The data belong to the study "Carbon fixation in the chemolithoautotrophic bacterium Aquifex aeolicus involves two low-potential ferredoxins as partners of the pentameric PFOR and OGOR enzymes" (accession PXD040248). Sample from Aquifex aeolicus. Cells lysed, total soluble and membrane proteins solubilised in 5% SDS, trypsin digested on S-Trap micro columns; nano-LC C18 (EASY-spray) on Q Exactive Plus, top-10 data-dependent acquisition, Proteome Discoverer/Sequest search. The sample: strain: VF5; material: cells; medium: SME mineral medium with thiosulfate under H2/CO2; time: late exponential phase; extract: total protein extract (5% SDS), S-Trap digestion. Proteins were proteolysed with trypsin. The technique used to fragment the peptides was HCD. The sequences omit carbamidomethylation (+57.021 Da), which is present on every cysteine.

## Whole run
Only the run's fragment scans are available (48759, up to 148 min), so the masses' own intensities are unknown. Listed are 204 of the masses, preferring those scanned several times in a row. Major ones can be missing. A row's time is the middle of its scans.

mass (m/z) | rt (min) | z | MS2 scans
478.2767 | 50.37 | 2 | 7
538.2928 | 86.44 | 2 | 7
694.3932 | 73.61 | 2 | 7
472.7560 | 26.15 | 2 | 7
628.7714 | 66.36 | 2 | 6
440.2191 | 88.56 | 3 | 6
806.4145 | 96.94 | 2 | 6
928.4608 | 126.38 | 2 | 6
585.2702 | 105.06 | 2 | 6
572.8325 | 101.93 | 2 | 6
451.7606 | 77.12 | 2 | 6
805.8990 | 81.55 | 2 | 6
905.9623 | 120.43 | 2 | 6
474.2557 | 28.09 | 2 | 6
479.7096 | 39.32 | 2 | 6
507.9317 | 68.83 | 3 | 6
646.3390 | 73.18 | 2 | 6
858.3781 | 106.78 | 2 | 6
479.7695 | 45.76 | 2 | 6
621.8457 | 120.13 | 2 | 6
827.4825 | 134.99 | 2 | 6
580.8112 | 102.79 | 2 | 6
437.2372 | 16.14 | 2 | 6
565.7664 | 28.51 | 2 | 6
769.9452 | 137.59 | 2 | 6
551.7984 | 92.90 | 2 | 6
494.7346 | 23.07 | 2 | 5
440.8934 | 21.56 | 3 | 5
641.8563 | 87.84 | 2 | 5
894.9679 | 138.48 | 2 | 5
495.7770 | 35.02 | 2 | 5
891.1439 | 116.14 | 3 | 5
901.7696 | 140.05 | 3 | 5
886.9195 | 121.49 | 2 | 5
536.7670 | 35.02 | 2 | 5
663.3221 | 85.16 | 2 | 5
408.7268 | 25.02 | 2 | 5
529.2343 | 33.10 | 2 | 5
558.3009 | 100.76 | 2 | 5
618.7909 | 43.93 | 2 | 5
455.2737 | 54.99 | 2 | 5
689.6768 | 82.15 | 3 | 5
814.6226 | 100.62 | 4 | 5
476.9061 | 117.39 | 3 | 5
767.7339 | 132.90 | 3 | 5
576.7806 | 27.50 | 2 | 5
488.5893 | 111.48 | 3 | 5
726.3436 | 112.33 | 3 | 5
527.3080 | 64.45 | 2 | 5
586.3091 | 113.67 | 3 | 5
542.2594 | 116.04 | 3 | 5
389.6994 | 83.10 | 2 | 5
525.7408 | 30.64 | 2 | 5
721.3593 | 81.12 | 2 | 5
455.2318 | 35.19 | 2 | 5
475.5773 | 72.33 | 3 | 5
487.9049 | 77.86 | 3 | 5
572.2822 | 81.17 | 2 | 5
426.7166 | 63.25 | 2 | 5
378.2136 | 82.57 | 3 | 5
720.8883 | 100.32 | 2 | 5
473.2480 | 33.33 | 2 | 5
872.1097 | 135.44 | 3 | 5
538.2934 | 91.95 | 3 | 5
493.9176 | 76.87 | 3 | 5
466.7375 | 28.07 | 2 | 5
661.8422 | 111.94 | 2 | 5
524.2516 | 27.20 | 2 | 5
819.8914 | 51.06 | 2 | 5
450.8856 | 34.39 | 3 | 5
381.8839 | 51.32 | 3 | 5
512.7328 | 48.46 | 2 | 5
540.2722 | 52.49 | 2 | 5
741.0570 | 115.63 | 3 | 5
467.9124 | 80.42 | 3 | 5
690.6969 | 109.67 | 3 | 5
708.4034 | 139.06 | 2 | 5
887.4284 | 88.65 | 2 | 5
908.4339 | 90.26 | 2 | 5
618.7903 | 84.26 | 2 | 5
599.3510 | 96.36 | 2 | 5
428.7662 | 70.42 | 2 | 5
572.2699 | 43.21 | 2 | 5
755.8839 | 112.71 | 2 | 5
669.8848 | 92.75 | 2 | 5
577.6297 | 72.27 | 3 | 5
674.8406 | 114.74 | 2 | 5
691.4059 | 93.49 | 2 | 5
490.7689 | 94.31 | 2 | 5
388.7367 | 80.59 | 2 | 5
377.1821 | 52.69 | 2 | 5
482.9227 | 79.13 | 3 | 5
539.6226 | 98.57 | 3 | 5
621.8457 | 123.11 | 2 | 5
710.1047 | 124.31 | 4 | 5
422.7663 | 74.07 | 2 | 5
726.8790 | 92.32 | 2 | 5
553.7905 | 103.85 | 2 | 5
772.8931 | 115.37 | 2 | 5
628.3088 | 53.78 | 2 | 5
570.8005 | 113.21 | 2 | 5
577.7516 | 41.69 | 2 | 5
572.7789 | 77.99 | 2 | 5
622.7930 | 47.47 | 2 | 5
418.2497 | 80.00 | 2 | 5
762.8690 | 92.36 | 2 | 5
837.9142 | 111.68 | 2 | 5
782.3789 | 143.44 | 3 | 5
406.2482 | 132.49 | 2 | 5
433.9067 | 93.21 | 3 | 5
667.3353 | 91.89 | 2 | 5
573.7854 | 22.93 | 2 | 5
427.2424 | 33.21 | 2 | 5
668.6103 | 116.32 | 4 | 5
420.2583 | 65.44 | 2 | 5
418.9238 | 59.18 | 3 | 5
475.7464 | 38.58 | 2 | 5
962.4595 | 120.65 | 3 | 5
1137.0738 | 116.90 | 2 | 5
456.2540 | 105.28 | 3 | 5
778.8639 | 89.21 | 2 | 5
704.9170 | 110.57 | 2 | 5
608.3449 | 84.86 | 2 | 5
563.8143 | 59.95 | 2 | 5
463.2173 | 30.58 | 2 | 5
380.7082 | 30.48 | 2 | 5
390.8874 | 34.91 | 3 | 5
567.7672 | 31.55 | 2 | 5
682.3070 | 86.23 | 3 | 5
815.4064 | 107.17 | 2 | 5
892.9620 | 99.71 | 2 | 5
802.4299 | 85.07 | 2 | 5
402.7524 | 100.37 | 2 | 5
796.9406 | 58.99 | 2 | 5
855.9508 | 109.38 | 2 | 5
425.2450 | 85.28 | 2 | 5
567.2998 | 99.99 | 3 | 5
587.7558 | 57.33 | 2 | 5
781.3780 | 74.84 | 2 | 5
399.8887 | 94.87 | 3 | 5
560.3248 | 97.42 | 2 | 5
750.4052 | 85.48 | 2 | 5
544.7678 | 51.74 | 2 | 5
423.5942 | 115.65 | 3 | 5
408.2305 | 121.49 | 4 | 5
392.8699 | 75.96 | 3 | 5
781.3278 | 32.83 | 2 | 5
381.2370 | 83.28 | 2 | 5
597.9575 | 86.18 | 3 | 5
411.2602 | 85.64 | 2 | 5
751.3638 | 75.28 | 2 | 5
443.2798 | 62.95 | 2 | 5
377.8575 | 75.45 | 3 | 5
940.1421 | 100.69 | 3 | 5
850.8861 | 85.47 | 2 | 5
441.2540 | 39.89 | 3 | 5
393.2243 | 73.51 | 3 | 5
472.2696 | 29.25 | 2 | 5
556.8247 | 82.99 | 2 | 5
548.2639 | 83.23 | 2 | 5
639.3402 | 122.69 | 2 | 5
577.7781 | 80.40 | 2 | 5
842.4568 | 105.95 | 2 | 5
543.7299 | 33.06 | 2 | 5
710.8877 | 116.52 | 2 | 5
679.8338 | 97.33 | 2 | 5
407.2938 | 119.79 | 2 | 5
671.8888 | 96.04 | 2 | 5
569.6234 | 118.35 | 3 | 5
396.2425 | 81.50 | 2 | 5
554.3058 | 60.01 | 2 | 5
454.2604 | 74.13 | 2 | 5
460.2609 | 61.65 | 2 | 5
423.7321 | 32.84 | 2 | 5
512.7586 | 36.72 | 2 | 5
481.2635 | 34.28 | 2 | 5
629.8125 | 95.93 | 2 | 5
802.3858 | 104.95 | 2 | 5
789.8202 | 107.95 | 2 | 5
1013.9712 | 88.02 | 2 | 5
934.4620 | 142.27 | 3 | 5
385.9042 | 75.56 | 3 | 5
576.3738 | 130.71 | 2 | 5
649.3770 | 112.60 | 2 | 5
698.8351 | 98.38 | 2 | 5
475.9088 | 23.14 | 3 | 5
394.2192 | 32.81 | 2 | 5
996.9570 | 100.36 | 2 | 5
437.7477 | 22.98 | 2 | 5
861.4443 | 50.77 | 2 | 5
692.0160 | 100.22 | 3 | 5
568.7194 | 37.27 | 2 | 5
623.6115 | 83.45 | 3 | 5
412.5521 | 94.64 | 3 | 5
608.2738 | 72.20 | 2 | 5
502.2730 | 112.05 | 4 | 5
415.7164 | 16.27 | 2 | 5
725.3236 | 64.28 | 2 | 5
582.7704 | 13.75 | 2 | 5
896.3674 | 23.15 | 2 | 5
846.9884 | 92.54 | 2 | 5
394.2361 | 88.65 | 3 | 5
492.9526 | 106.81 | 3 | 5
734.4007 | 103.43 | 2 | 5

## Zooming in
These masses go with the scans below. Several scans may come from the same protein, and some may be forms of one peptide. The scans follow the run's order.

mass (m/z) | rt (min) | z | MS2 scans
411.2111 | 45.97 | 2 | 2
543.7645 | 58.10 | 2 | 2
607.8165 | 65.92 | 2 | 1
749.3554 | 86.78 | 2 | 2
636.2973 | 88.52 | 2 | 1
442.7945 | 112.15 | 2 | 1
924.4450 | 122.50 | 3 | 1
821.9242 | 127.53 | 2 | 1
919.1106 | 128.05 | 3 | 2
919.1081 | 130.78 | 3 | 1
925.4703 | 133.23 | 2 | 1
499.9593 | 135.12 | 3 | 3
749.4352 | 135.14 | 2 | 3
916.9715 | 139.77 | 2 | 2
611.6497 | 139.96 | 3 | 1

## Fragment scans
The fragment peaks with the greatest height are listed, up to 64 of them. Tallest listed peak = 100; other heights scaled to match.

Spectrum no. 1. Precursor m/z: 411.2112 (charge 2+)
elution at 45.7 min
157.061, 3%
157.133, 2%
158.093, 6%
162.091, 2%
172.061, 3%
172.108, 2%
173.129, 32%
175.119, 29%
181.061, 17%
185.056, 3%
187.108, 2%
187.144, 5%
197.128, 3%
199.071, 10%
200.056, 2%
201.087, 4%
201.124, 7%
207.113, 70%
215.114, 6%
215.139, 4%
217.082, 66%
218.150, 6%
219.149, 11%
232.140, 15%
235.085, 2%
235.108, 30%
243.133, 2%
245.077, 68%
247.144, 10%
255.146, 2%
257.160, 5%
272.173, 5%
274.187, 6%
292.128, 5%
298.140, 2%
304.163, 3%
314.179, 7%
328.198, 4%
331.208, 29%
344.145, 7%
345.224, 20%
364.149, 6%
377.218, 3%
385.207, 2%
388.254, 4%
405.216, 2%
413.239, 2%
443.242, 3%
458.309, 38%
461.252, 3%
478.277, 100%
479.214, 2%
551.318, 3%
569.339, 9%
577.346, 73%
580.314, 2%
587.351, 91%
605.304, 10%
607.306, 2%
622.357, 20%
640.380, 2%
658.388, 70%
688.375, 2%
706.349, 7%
Leading candidate: DEVFVGR (0.99)
From: Aspartate-semialdehyde dehydrogenase (asd, O67716)
Peak identities:
mz,ion
158.093,y1-NH3
175.119,y1
215.114,y2-NH3
217.082,a2
219.149,internal-VF-CO
232.140,y2
245.077,b2
247.144,internal-VF
304.163,internal-FVG
314.179,y3-NH3
331.208,y3
344.145,b3
461.252,y4-NH3
478.277,y4
577.346,y5
688.375,y6-H2O
Likely co-fragmented peptide: YAELAVR [z=2] - b2 235.108, y2 274.187, y3 345.224, b3 364.149, y4 458.309, y5 587.351, y6 658.388

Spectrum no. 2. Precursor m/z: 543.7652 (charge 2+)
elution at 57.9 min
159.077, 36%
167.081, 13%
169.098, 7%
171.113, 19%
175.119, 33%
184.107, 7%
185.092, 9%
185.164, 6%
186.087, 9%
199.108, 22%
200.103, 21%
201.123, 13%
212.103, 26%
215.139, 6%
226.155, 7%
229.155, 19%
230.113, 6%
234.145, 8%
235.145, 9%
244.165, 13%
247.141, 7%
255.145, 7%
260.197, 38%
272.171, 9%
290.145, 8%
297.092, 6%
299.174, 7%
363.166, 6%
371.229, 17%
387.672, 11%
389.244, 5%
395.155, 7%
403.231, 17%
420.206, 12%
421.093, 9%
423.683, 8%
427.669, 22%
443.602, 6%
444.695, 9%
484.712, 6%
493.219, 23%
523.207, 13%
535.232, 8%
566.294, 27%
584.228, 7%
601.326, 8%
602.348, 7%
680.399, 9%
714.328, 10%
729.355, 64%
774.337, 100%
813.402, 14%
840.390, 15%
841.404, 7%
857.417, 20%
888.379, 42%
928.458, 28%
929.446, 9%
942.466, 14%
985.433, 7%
Leading candidate: SAAQYYLDR (0.99)
From: Uncharacterized protein aq_1088 (aq_1088, O67178)
Peak identities:
mz,ion
159.077,b2
175.119,y1
212.103,b3-H2O
230.113,b3
290.145,y2
363.166,internal-AQY
403.231,y3
420.206,y6-H2O²⁺
566.294,y4
729.355,y5
840.390,y6-NH3
857.417,y6
928.458,y7

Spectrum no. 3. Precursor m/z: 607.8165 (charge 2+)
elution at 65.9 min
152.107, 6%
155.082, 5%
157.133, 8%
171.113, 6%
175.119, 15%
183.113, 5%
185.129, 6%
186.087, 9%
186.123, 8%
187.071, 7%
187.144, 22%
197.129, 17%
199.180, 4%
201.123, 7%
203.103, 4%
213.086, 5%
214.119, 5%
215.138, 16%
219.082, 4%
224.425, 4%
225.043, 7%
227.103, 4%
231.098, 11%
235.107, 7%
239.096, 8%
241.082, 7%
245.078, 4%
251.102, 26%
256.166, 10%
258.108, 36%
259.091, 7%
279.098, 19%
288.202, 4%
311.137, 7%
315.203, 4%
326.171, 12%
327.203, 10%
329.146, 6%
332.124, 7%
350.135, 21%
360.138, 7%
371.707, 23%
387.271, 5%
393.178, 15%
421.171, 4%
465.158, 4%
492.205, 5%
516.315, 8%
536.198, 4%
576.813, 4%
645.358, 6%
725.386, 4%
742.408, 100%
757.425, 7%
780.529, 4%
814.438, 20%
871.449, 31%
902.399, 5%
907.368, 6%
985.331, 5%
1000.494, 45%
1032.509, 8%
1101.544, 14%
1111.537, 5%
Leading candidate: LTEEPEEVIR (0.99)
From: Uncharacterized protein aq_1088 (aq_1088, O67178)
Peak identities:
mz,ion
175.119,y1
187.144,a2
197.129,b2-H2O
203.103,internal-TE-CO
213.086,internal-TE-H2O
215.138,b2
227.103,internal-EP
231.098,internal-TE
241.082,internal-EE-H2O
259.091,internal-EE
288.202,y2
326.171,b3-H2O
360.138,internal-TEE
371.707,y6²⁺
387.271,y3
516.315,y4
645.358,y5
725.386,y6-NH3
742.408,y6
871.449,y7
1000.494,y8
1101.544,y9

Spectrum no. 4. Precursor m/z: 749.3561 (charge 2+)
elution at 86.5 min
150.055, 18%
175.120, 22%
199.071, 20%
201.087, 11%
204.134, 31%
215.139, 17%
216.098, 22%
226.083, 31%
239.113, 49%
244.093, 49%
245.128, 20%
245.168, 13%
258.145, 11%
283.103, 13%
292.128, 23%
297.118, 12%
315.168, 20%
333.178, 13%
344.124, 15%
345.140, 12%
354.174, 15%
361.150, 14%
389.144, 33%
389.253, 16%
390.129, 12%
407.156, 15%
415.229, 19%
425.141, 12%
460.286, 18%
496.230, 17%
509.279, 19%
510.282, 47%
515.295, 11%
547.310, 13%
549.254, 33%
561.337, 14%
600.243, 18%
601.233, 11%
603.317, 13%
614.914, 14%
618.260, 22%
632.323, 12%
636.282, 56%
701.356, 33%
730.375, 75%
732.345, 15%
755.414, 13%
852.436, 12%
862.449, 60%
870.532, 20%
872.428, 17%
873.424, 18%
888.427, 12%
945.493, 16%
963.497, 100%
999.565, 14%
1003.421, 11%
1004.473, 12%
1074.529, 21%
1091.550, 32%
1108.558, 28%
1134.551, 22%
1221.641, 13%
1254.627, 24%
Leading candidate: ENYQTLLSSEEGK (0.99)
From: Uncharacterized protein aq_1088 (aq_1088, O67178)
Peak identities:
mz,ion
204.134,y2
215.139,internal-TL
216.098,a2
226.083,b2-H2O
244.093,b2
292.128,internal-YQ
315.168,y3-H2O
333.178,y3
389.144,b3-H2O
390.129,b3-NH3
407.156,b3
549.254,y5
618.260,b5-H2O
636.282,y6
732.345,y7-NH3
862.449,y8
945.493,y9-H2O
963.497,y9
1074.529,y10-NH3
1091.550,y10
1254.627,y11

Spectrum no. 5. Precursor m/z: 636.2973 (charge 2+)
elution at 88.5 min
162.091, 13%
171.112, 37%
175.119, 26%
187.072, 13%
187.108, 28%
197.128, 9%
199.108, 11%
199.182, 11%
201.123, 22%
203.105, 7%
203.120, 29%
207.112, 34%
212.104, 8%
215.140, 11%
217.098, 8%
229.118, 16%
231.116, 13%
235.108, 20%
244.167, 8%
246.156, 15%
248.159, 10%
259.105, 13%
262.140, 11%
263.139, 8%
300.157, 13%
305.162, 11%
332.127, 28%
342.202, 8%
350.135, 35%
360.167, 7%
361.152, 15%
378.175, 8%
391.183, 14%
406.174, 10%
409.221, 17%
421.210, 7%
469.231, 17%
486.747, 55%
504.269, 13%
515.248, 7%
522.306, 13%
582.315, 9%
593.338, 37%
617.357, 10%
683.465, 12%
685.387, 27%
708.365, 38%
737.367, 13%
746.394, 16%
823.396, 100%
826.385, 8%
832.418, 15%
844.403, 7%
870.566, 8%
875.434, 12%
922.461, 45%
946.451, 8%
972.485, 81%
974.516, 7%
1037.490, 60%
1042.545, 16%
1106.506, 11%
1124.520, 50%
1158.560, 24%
Leading candidate: FSDVDDALYAR (0.99)
From: Uncharacterized protein aq_1088 (aq_1088, O67178)
Peak identities:
mz,ion
175.119,y1
187.072,internal-DA
207.112,a2
217.098,b2-H2O
235.108,b2
246.156,y2
332.127,b3-H2O
350.135,b3
409.221,y3
522.306,y4
593.338,y5
708.365,y6
823.396,y7
922.461,y8
1037.490,y9
1106.506,y10-H2O
1124.520,y10
Likely co-fragmented peptide: LGEPEELIEDK [z=2] - b2 171.112, y2 262.140, b3 300.157, y3 391.183, y4 504.269, y6 746.394, y7 875.434, y8 972.485, y10 1158.560

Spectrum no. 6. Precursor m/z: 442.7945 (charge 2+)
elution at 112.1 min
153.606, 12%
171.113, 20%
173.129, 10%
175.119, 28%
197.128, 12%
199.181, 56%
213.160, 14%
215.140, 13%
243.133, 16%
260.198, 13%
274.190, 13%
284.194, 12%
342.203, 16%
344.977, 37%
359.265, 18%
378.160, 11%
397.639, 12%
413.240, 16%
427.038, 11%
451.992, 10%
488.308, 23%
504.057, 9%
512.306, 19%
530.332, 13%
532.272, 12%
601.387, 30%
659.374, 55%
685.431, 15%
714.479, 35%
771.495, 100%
Leading candidate: LGLIEVLK (0.99)
From: Uncharacterized protein aq_1088 (aq_1088, O67178)
Peak identities:
mz,ion
171.113,b2
260.198,y2
284.194,b3
342.203,internal-IEV
359.265,y3
413.240,internal-GLIE
488.308,y4
601.387,y5
714.479,y6
771.495,y7

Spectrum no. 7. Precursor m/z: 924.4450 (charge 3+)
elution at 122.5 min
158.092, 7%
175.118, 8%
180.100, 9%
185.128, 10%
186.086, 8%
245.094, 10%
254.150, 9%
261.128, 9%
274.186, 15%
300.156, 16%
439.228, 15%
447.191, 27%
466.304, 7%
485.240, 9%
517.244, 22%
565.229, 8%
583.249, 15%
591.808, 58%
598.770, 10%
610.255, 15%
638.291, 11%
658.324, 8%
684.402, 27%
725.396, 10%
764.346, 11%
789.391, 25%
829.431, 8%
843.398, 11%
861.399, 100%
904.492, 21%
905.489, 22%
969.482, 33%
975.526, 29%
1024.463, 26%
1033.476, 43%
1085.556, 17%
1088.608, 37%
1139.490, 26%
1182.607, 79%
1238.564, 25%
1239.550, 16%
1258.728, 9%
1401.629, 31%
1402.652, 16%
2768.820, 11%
Leading candidate: NAPGVIVIDNPQNNEYPM(+15.99)PIM(+15.99)AEGR (0.90)
From: Aspartate-semialdehyde dehydrogenase (asd, O67716)
Peak identities:
mz,ion
158.092,a2
175.118,y1
186.086,b2
439.228,b5
485.240,y9-CH4SO²⁺
517.244,y9²⁺
598.770,y10²⁺
725.396,y7-CH4SO
789.391,y7
969.482,y9-CH4SO
975.526,b10-H2O
1033.476,y9

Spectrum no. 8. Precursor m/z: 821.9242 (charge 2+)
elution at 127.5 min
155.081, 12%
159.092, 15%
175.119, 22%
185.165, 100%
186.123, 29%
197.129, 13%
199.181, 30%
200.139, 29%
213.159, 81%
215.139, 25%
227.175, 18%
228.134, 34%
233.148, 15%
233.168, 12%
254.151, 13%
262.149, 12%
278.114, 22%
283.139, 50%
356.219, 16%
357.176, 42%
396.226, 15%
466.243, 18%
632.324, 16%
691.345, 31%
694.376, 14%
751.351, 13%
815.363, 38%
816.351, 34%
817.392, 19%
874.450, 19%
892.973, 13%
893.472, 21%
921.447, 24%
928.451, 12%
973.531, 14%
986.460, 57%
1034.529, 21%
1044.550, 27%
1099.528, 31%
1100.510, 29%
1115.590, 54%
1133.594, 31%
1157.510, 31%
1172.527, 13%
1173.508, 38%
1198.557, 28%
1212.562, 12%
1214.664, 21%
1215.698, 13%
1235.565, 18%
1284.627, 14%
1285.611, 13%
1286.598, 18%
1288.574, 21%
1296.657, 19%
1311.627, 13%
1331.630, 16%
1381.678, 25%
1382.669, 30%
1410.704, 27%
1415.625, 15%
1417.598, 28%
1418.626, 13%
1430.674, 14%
Leading candidate: LFPGQIYELDYQR selected as M+1 (0.75)
From: Uncharacterized protein aq_1088 (aq_1088, O67178), if the peptide is right
Peak identities:
mz,ion
175.119,y1
233.168,a2
466.243,y3
691.345,y11²⁺
986.460,y7
1044.550,b9-NH3
1284.627,y10
1381.678,y11

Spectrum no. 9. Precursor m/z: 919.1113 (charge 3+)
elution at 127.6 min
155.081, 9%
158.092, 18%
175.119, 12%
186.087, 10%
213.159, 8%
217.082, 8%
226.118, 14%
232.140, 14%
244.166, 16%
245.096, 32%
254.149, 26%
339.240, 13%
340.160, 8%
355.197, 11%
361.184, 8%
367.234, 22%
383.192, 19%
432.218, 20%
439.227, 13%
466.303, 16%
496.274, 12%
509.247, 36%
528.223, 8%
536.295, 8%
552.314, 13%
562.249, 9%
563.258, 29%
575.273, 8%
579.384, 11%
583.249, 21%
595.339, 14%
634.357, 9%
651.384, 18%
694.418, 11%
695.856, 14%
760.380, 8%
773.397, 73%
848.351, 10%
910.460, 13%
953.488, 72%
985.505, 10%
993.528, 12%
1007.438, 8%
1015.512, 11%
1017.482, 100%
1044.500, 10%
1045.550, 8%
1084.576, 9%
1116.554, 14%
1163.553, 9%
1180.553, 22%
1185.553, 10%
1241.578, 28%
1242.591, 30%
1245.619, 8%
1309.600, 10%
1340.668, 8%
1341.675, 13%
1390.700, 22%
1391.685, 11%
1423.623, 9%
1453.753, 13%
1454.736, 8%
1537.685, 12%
Relative to scan 7, this peptide measures about 16.00 Da lighter. The peaks in common include scan 7's b2, b5 and y1. Moved by the same mass, divided by the ion's charge: scan 7's y7 to 773.397, y9 to 1017.482, y9²⁺ to 509.247.
Leading candidate: NAPGVIVIDNPQNNEYPM(+15.99)PIMAEGR (0.99)
From: Aspartate-semialdehyde dehydrogenase (asd, O67716)
Peak identities:
mz,ion
155.081,internal-PG
158.092,a2
175.119,y1
186.087,b2
213.159,internal-VI
226.118,internal-PQ
232.140,y2
245.096,internal-PM(+15.99)
254.149,internal-PGV
340.160,b4
361.184,y3
367.234,internal-PGVI
432.218,y4
439.227,b5
466.303,internal-PGVIV
509.247,y9²⁺
552.314,b6
563.258,y5
579.384,internal-PGVIVI
583.249,internal-PQNNE
634.357,b7-NH3
651.384,b7
773.397,y7
953.488,y9-CH4SO
993.528,b10
1017.482,y9
1116.554,y10-CH4SO
1180.553,y10
1309.600,y11
1423.623,y12
1537.685,y13

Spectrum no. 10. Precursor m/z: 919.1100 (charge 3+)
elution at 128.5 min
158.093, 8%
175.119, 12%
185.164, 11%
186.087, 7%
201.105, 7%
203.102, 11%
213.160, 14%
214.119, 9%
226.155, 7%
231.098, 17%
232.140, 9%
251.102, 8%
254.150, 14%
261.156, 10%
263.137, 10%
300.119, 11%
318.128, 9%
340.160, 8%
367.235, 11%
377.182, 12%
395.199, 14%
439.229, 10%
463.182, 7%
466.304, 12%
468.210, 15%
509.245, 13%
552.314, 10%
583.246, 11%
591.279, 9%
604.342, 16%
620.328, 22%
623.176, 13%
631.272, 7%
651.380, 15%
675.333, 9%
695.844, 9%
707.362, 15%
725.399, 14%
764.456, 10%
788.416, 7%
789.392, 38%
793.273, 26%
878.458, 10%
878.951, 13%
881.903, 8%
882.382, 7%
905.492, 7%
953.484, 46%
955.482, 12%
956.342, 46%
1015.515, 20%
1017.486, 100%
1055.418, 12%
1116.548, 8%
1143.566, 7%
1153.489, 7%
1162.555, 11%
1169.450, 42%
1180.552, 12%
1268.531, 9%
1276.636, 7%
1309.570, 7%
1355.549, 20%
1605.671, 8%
The same precursor as scan 9. A modification may sit on another residue here, which would move the fragments between the two sites. Recurring here: scan 9's b5, b6, b7, y1, y2, y9, y9²⁺ and y10.
Leading candidate: NAPGVIVIDNPQNNEYPMPIM(+15.99)AEGR (0.99)
From: Aspartate-semialdehyde dehydrogenase (asd, O67716)
Peak identities:
mz,ion
158.093,a2
175.119,y1
186.087,b2
232.140,y2
254.150,internal-PGV
340.160,b4
367.235,internal-PGVI
395.199,y7²⁺
439.229,b5
466.304,internal-PGVIV
509.245,y9²⁺
552.314,b6
583.246,internal-PQNNE
651.380,b7
764.456,b8
789.392,y7
881.903,y15²⁺
953.484,y9-CH4SO
1017.486,y9
1116.548,y10-CH4SO
1180.552,y10

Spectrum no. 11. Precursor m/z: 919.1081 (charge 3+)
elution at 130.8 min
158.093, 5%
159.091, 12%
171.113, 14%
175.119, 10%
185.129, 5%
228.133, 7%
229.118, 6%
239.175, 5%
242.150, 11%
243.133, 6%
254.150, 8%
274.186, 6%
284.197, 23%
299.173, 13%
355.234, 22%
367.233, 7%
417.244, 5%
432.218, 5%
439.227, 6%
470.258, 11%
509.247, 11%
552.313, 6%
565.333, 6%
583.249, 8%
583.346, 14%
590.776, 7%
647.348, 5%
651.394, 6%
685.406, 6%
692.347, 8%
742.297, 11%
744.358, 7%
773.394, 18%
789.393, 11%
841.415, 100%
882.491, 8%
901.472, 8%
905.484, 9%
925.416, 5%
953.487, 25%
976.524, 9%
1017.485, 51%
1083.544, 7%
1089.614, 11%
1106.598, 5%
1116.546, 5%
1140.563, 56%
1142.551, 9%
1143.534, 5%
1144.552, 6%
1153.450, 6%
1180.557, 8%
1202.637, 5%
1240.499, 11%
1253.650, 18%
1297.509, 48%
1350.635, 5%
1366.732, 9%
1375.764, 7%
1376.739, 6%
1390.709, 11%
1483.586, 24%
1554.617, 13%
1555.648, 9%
Leading candidate: NAPGVIVIDNPQNNEYPMPIM(+15.99)AEGR (0.45); else NAPGVIVIDNPQNNEYPM(+15.99)PIMAEGR (0.45)
From: Aspartate-semialdehyde dehydrogenase (asd, O67716)
Peak identities for the first candidate:
mz,ion
158.093,a2
175.119,y1
432.218,y4
439.227,b5
509.247,y9²⁺
552.313,b6
590.776,y10²⁺
651.394,b7
692.347,y6
789.393,y7
953.487,y9-CH4SO
976.524,b10-NH3
1017.485,y9
1116.546,y10-CH4SO
1180.557,y10

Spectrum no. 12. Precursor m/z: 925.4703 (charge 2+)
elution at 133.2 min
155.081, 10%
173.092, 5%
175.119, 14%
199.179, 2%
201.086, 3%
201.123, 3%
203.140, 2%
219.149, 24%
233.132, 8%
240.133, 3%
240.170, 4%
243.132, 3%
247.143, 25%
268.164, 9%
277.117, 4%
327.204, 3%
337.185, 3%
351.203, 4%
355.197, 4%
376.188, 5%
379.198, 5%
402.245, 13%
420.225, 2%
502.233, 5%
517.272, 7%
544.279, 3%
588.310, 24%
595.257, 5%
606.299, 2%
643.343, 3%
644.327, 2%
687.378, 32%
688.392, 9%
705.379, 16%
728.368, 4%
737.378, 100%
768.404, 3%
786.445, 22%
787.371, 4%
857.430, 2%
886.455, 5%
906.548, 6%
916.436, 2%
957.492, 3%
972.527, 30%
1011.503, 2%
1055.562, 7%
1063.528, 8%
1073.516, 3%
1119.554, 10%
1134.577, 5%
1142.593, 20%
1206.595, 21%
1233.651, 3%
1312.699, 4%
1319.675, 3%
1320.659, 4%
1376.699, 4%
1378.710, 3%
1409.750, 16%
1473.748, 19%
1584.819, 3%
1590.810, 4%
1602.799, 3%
Leading candidate: VFEPGLSM(+15.99)WVVADNIR selected as M+1 (0.99)
From: Aspartate-semialdehyde dehydrogenase (asd, O67716)
Peak identities:
mz,ion
155.081,internal-PG
175.119,y1
201.123,internal-LS
219.149,a2
247.143,b2
268.164,internal-PGL
277.117,internal-FE
355.197,internal-PGLS
376.188,b3
402.245,y3
502.233,internal-PGLSM(+15.99)
517.272,y4
588.310,y5
643.343,b6
687.378,y6
705.379,y13-CH4SO²⁺
728.368,y13-H2O²⁺
737.378,y13²⁺
786.445,y7
972.527,y8
1055.562,y9-CH4SO
1119.554,y9
1142.593,y10-CH4SO
1206.595,y10
1312.699,y12-CH4SO
1319.675,y11
1376.699,y12
1409.750,y13-CH4SO
1473.748,y13
1602.799,y14

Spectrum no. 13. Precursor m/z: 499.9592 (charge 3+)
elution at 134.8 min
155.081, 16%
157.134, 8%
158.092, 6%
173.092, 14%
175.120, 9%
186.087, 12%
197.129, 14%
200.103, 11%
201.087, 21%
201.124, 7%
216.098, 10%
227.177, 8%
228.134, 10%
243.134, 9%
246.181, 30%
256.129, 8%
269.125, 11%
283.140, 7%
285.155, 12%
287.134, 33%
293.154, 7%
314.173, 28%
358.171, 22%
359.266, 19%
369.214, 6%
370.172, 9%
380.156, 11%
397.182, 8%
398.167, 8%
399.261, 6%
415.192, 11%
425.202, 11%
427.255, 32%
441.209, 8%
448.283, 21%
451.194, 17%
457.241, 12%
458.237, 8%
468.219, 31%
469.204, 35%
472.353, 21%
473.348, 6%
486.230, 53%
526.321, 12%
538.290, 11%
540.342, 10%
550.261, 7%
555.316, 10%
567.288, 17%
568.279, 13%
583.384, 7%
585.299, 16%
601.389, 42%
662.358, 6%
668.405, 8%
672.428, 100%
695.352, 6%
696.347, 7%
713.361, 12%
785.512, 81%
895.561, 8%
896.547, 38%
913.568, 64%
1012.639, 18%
Leading candidate: GAATNAVQIAELLVK (0.99)
From: Aspartate-semialdehyde dehydrogenase (asd, O67716)
Peak identities:
mz,ion
155.081,internal-AT-H2O
158.092,internal-NA-CO
173.092,internal-AT
186.087,internal-NA
200.103,b3
201.087,internal-AE
216.098,internal-TN
227.177,internal-LL
228.134,internal-VQ
243.134,internal-EL
246.181,y2
269.125,internal-ATN-H2O
283.140,b4-H2O
285.155,internal-NAV
287.134,internal-ATN
314.173,internal-IAE
358.171,internal-AATN
359.266,y3
397.182,b5-H2O
398.167,b5-NH3
415.192,b5
427.255,internal-IAEL
448.283,y8-H2O²⁺
458.237,a6
468.219,b6-H2O
469.204,b6-NH3
472.353,y4
486.230,b6
567.288,b7-H2O
583.384,y5-H2O
585.299,b7
601.389,y5
672.428,y6
695.352,b8-H2O
713.361,b8
785.512,y7
895.561,y8-H2O
896.547,y8-NH3
913.568,y8
1012.639,y9

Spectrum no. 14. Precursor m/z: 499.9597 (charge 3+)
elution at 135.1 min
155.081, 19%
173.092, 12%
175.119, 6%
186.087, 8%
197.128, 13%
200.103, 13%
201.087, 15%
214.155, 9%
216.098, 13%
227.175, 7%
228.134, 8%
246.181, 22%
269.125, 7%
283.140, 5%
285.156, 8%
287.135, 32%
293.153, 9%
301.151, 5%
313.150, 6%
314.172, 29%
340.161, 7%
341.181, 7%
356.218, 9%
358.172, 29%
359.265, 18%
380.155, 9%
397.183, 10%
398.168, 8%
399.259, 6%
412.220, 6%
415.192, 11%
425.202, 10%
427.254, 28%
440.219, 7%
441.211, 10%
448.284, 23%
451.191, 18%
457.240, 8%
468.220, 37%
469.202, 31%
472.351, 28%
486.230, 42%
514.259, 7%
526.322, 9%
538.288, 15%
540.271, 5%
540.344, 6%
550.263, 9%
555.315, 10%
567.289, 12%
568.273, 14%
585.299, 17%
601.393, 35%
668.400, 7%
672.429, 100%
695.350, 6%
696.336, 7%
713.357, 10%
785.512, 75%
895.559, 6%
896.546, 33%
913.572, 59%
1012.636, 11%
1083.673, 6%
The same precursor as scan 13 and at about the same time. The peaks in common include that scan's y2, y3, y4, y5, y6, y7, y8 and y9.
Leading candidate: GAATNAVQIAELLVK (0.99)
From: Aspartate-semialdehyde dehydrogenase (asd, O67716)
Peak identities:
mz,ion
155.081,internal-AT-H2O
173.092,internal-AT
186.087,internal-NA
200.103,b3
201.087,internal-AE
216.098,internal-TN
227.175,internal-LL
228.134,internal-VQ
246.181,y2
269.125,internal-ATN-H2O
283.140,b4-H2O
285.156,internal-NAV
287.135,internal-ATN
301.151,b4
314.172,internal-IAE
356.218,internal-ELL
358.172,internal-AATN
359.265,y3
397.183,b5-H2O
398.168,b5-NH3
415.192,b5
427.254,internal-IAEL
448.284,y8-H2O²⁺
468.220,b6-H2O
469.202,b6-NH3
472.351,y4
486.230,b6
567.289,b7-H2O
568.273,b7-NH3
585.299,b7
601.393,y5
672.429,y6
695.350,b8-H2O
696.336,b8-NH3
713.357,b8
785.512,y7
895.559,y8-H2O
896.546,y8-NH3
913.572,y8
1012.636,y9
1083.673,y10

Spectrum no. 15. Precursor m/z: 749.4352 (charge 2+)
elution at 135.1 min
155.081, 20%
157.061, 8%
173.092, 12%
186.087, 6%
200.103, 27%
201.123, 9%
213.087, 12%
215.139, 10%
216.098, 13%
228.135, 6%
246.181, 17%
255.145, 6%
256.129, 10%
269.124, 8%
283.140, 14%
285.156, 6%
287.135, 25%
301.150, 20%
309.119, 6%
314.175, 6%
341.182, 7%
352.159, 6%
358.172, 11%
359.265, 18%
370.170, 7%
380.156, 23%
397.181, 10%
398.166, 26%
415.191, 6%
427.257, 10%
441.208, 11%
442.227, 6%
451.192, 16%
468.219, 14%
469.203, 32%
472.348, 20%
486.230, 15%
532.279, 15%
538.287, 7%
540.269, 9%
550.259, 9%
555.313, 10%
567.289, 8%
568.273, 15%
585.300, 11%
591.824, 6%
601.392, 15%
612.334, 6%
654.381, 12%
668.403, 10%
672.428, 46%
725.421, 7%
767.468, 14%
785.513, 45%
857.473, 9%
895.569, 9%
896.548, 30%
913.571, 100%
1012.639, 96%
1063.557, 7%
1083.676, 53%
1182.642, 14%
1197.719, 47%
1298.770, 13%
The same neutral mass as scan 13, in a different charge state and at about the same time. Shared peaks include scan 13's y2, y3, y4, y5, y6, y7, y8 and y9.
Leading candidate: GAATNAVQIAELLVK (0.99)
From: Aspartate-semialdehyde dehydrogenase (asd, O67716)
Peak identities:
mz,ion
155.081,internal-AT-H2O
173.092,internal-AT
186.087,internal-NA
200.103,b3
216.098,internal-TN
228.135,internal-VQ
246.181,y2
269.124,internal-ATN-H2O
283.140,b4-H2O
285.156,internal-NAV
287.135,internal-ATN
301.150,b4
358.172,internal-AATN
359.265,y3
397.181,b5-H2O
398.166,b5-NH3
415.191,b5
427.257,internal-IAEL
442.227,internal-QIAE
468.219,b6-H2O
469.203,b6-NH3
472.348,y4
486.230,b6
567.289,b7-H2O
568.273,b7-NH3
585.300,b7
601.392,y5
672.428,y6
785.513,y7
895.569,y8-H2O
896.548,y8-NH3
913.571,y8
1012.639,y9
1083.676,y10
1197.719,y11
1298.770,y12

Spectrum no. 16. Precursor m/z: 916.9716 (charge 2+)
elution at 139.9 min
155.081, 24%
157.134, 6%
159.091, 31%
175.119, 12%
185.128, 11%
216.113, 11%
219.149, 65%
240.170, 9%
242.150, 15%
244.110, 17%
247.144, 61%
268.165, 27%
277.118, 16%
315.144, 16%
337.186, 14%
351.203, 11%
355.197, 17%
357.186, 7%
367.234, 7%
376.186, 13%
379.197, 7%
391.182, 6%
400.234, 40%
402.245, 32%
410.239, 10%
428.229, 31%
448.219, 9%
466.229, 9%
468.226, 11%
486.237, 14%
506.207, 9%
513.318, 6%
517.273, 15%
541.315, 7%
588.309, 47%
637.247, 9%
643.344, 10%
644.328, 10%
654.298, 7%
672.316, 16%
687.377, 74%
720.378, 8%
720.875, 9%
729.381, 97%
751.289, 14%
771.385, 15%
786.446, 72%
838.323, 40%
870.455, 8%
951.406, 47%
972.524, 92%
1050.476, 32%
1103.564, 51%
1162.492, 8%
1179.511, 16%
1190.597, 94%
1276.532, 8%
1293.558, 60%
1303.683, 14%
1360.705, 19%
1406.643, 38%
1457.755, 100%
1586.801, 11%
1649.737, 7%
Leading candidate: VFEPGLSMWVVADNIR (0.99)
From: Aspartate-semialdehyde dehydrogenase (asd, O67716)
Peak identities:
mz,ion
155.081,internal-PG
159.091,W immonium
175.119,y1
219.149,a2
247.144,b2
268.165,internal-PGL
277.118,internal-FE
355.197,internal-PGLS
376.186,b3
402.245,y3
486.237,internal-PGLSM
517.273,y4
588.309,y5
643.344,b6
672.316,internal-PGLSMW
687.377,y6
720.378,y13-H2O²⁺
720.875,y13-H2O²⁺ isotope
729.381,y13²⁺
786.446,y7
972.524,y8
1103.564,y9
1190.597,y10
1303.683,y11
1360.705,y12
1457.755,y13
1586.801,y14
Likely co-fragmented peptide: IAGWINEVLSNMDDEK [z=2] - b2 185.128, b3 242.150, y3 391.182, b4 428.229, y4 506.207, b5 541.315, y5 637.247, y6 751.289, y7 838.323, y8 951.406, y9 1050.476, y10 1179.511, y11 1293.558, y12 1406.643, y14 1649.737

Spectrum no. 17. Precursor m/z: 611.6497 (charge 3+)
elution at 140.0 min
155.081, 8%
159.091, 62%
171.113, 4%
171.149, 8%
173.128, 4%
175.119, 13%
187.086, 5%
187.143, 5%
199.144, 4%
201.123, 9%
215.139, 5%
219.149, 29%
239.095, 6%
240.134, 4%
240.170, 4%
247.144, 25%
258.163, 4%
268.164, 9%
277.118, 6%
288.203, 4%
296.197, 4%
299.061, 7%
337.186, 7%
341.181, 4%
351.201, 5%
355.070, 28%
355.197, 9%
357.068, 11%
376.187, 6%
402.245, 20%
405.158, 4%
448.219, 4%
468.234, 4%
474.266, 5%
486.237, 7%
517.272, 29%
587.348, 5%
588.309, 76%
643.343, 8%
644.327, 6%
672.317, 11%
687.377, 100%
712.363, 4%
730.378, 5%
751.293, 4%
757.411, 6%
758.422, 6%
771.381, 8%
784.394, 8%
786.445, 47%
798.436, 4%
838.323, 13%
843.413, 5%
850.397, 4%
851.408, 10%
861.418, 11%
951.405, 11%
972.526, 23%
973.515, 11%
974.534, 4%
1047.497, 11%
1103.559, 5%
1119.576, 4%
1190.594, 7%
Same neutral mass as scan 16, in a different charge state and at about the same time. Shared peaks include that scan's y3, y4, y5, y6, y7, y8, y9 and y10.
Leading candidate: VFEPGLSMWVVADNIR (0.99)
From: Aspartate-semialdehyde dehydrogenase (asd, O67716)
Peak identities:
mz,ion
155.081,internal-PG
159.091,W immonium
171.113,internal-GL
171.149,internal-VV-CO
173.128,internal-LS-CO
175.119,y1
199.144,internal-VV
201.123,internal-LS
219.149,a2
247.144,b2
268.164,internal-PGL
277.118,internal-FE
288.203,y2
355.197,internal-PGLS
376.187,b3
402.245,y3
405.158,internal-SMW
486.237,internal-PGLSM
517.272,y4
588.309,y5
643.343,b6
672.317,internal-PGLSMW
687.377,y6
712.363,b7-H2O
730.378,b7
786.445,y7
843.413,b8-H2O
861.418,b8
972.526,y8
1047.497,b9
1103.559,y9
1190.594,y10
Likely co-fragmented peptide: IAGWINEVLSNMDDEK [z=3] - y6 751.293, b7 784.394, y7 838.323, y8 951.405

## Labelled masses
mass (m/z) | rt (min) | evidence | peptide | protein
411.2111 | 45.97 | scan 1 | DEVFVGR | asd
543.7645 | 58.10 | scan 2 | SAAQYYLDR | aq_1088
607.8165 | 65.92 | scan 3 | LTEEPEEVIR | aq_1088
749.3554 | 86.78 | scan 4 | ENYQTLLSSEEGK | aq_1088
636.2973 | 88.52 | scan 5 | FSDVDDALYAR | aq_1088
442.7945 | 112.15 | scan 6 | LGLIEVLK | aq_1088
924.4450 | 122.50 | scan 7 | NAPGVIVIDNPQNNEYPM(+15.99)PIM(+15.99)AEGR | asd
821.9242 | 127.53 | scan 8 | LFPGQIYELDYQR selected as M+1 (uncertain) | aq_1088, if the peptide is right
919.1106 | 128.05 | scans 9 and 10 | NAPGVIVIDNPQNNEYPM(+15.99)PIMAEGR | asd
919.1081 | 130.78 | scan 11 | NAPGVIVIDNPQNNEYPMPIM(+15.99)AEGR (site uncertain) | asd
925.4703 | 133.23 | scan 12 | VFEPGLSM(+15.99)WVVADNIR selected as M+1 | asd
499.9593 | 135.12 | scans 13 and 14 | GAATNAVQIAELLVK | asd
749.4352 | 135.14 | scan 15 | GAATNAVQIAELLVK | asd
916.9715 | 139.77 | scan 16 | VFEPGLSMWVVADNIR | asd
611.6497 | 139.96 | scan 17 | VFEPGLSMWVVADNIR | asd

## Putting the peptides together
- Scans 1, 7, 9, 10, 11, 12, 13, 14, 15, 16 and 17: 4 peptides of Aspartate-semialdehyde dehydrogenase (asd, O67716). These scans cover residues 268-299, 305-320 and 322-336 of its 340 residues.
- Scans 2, 3, 4, 5 and 6: 5 peptides of Uncharacterized protein aq_1088 (aq_1088, O67178). These scans cover residues 26-38, 98-108, 242-249, 557-565 and 664-673 of its 761 residues. Scan 8 may belong here too.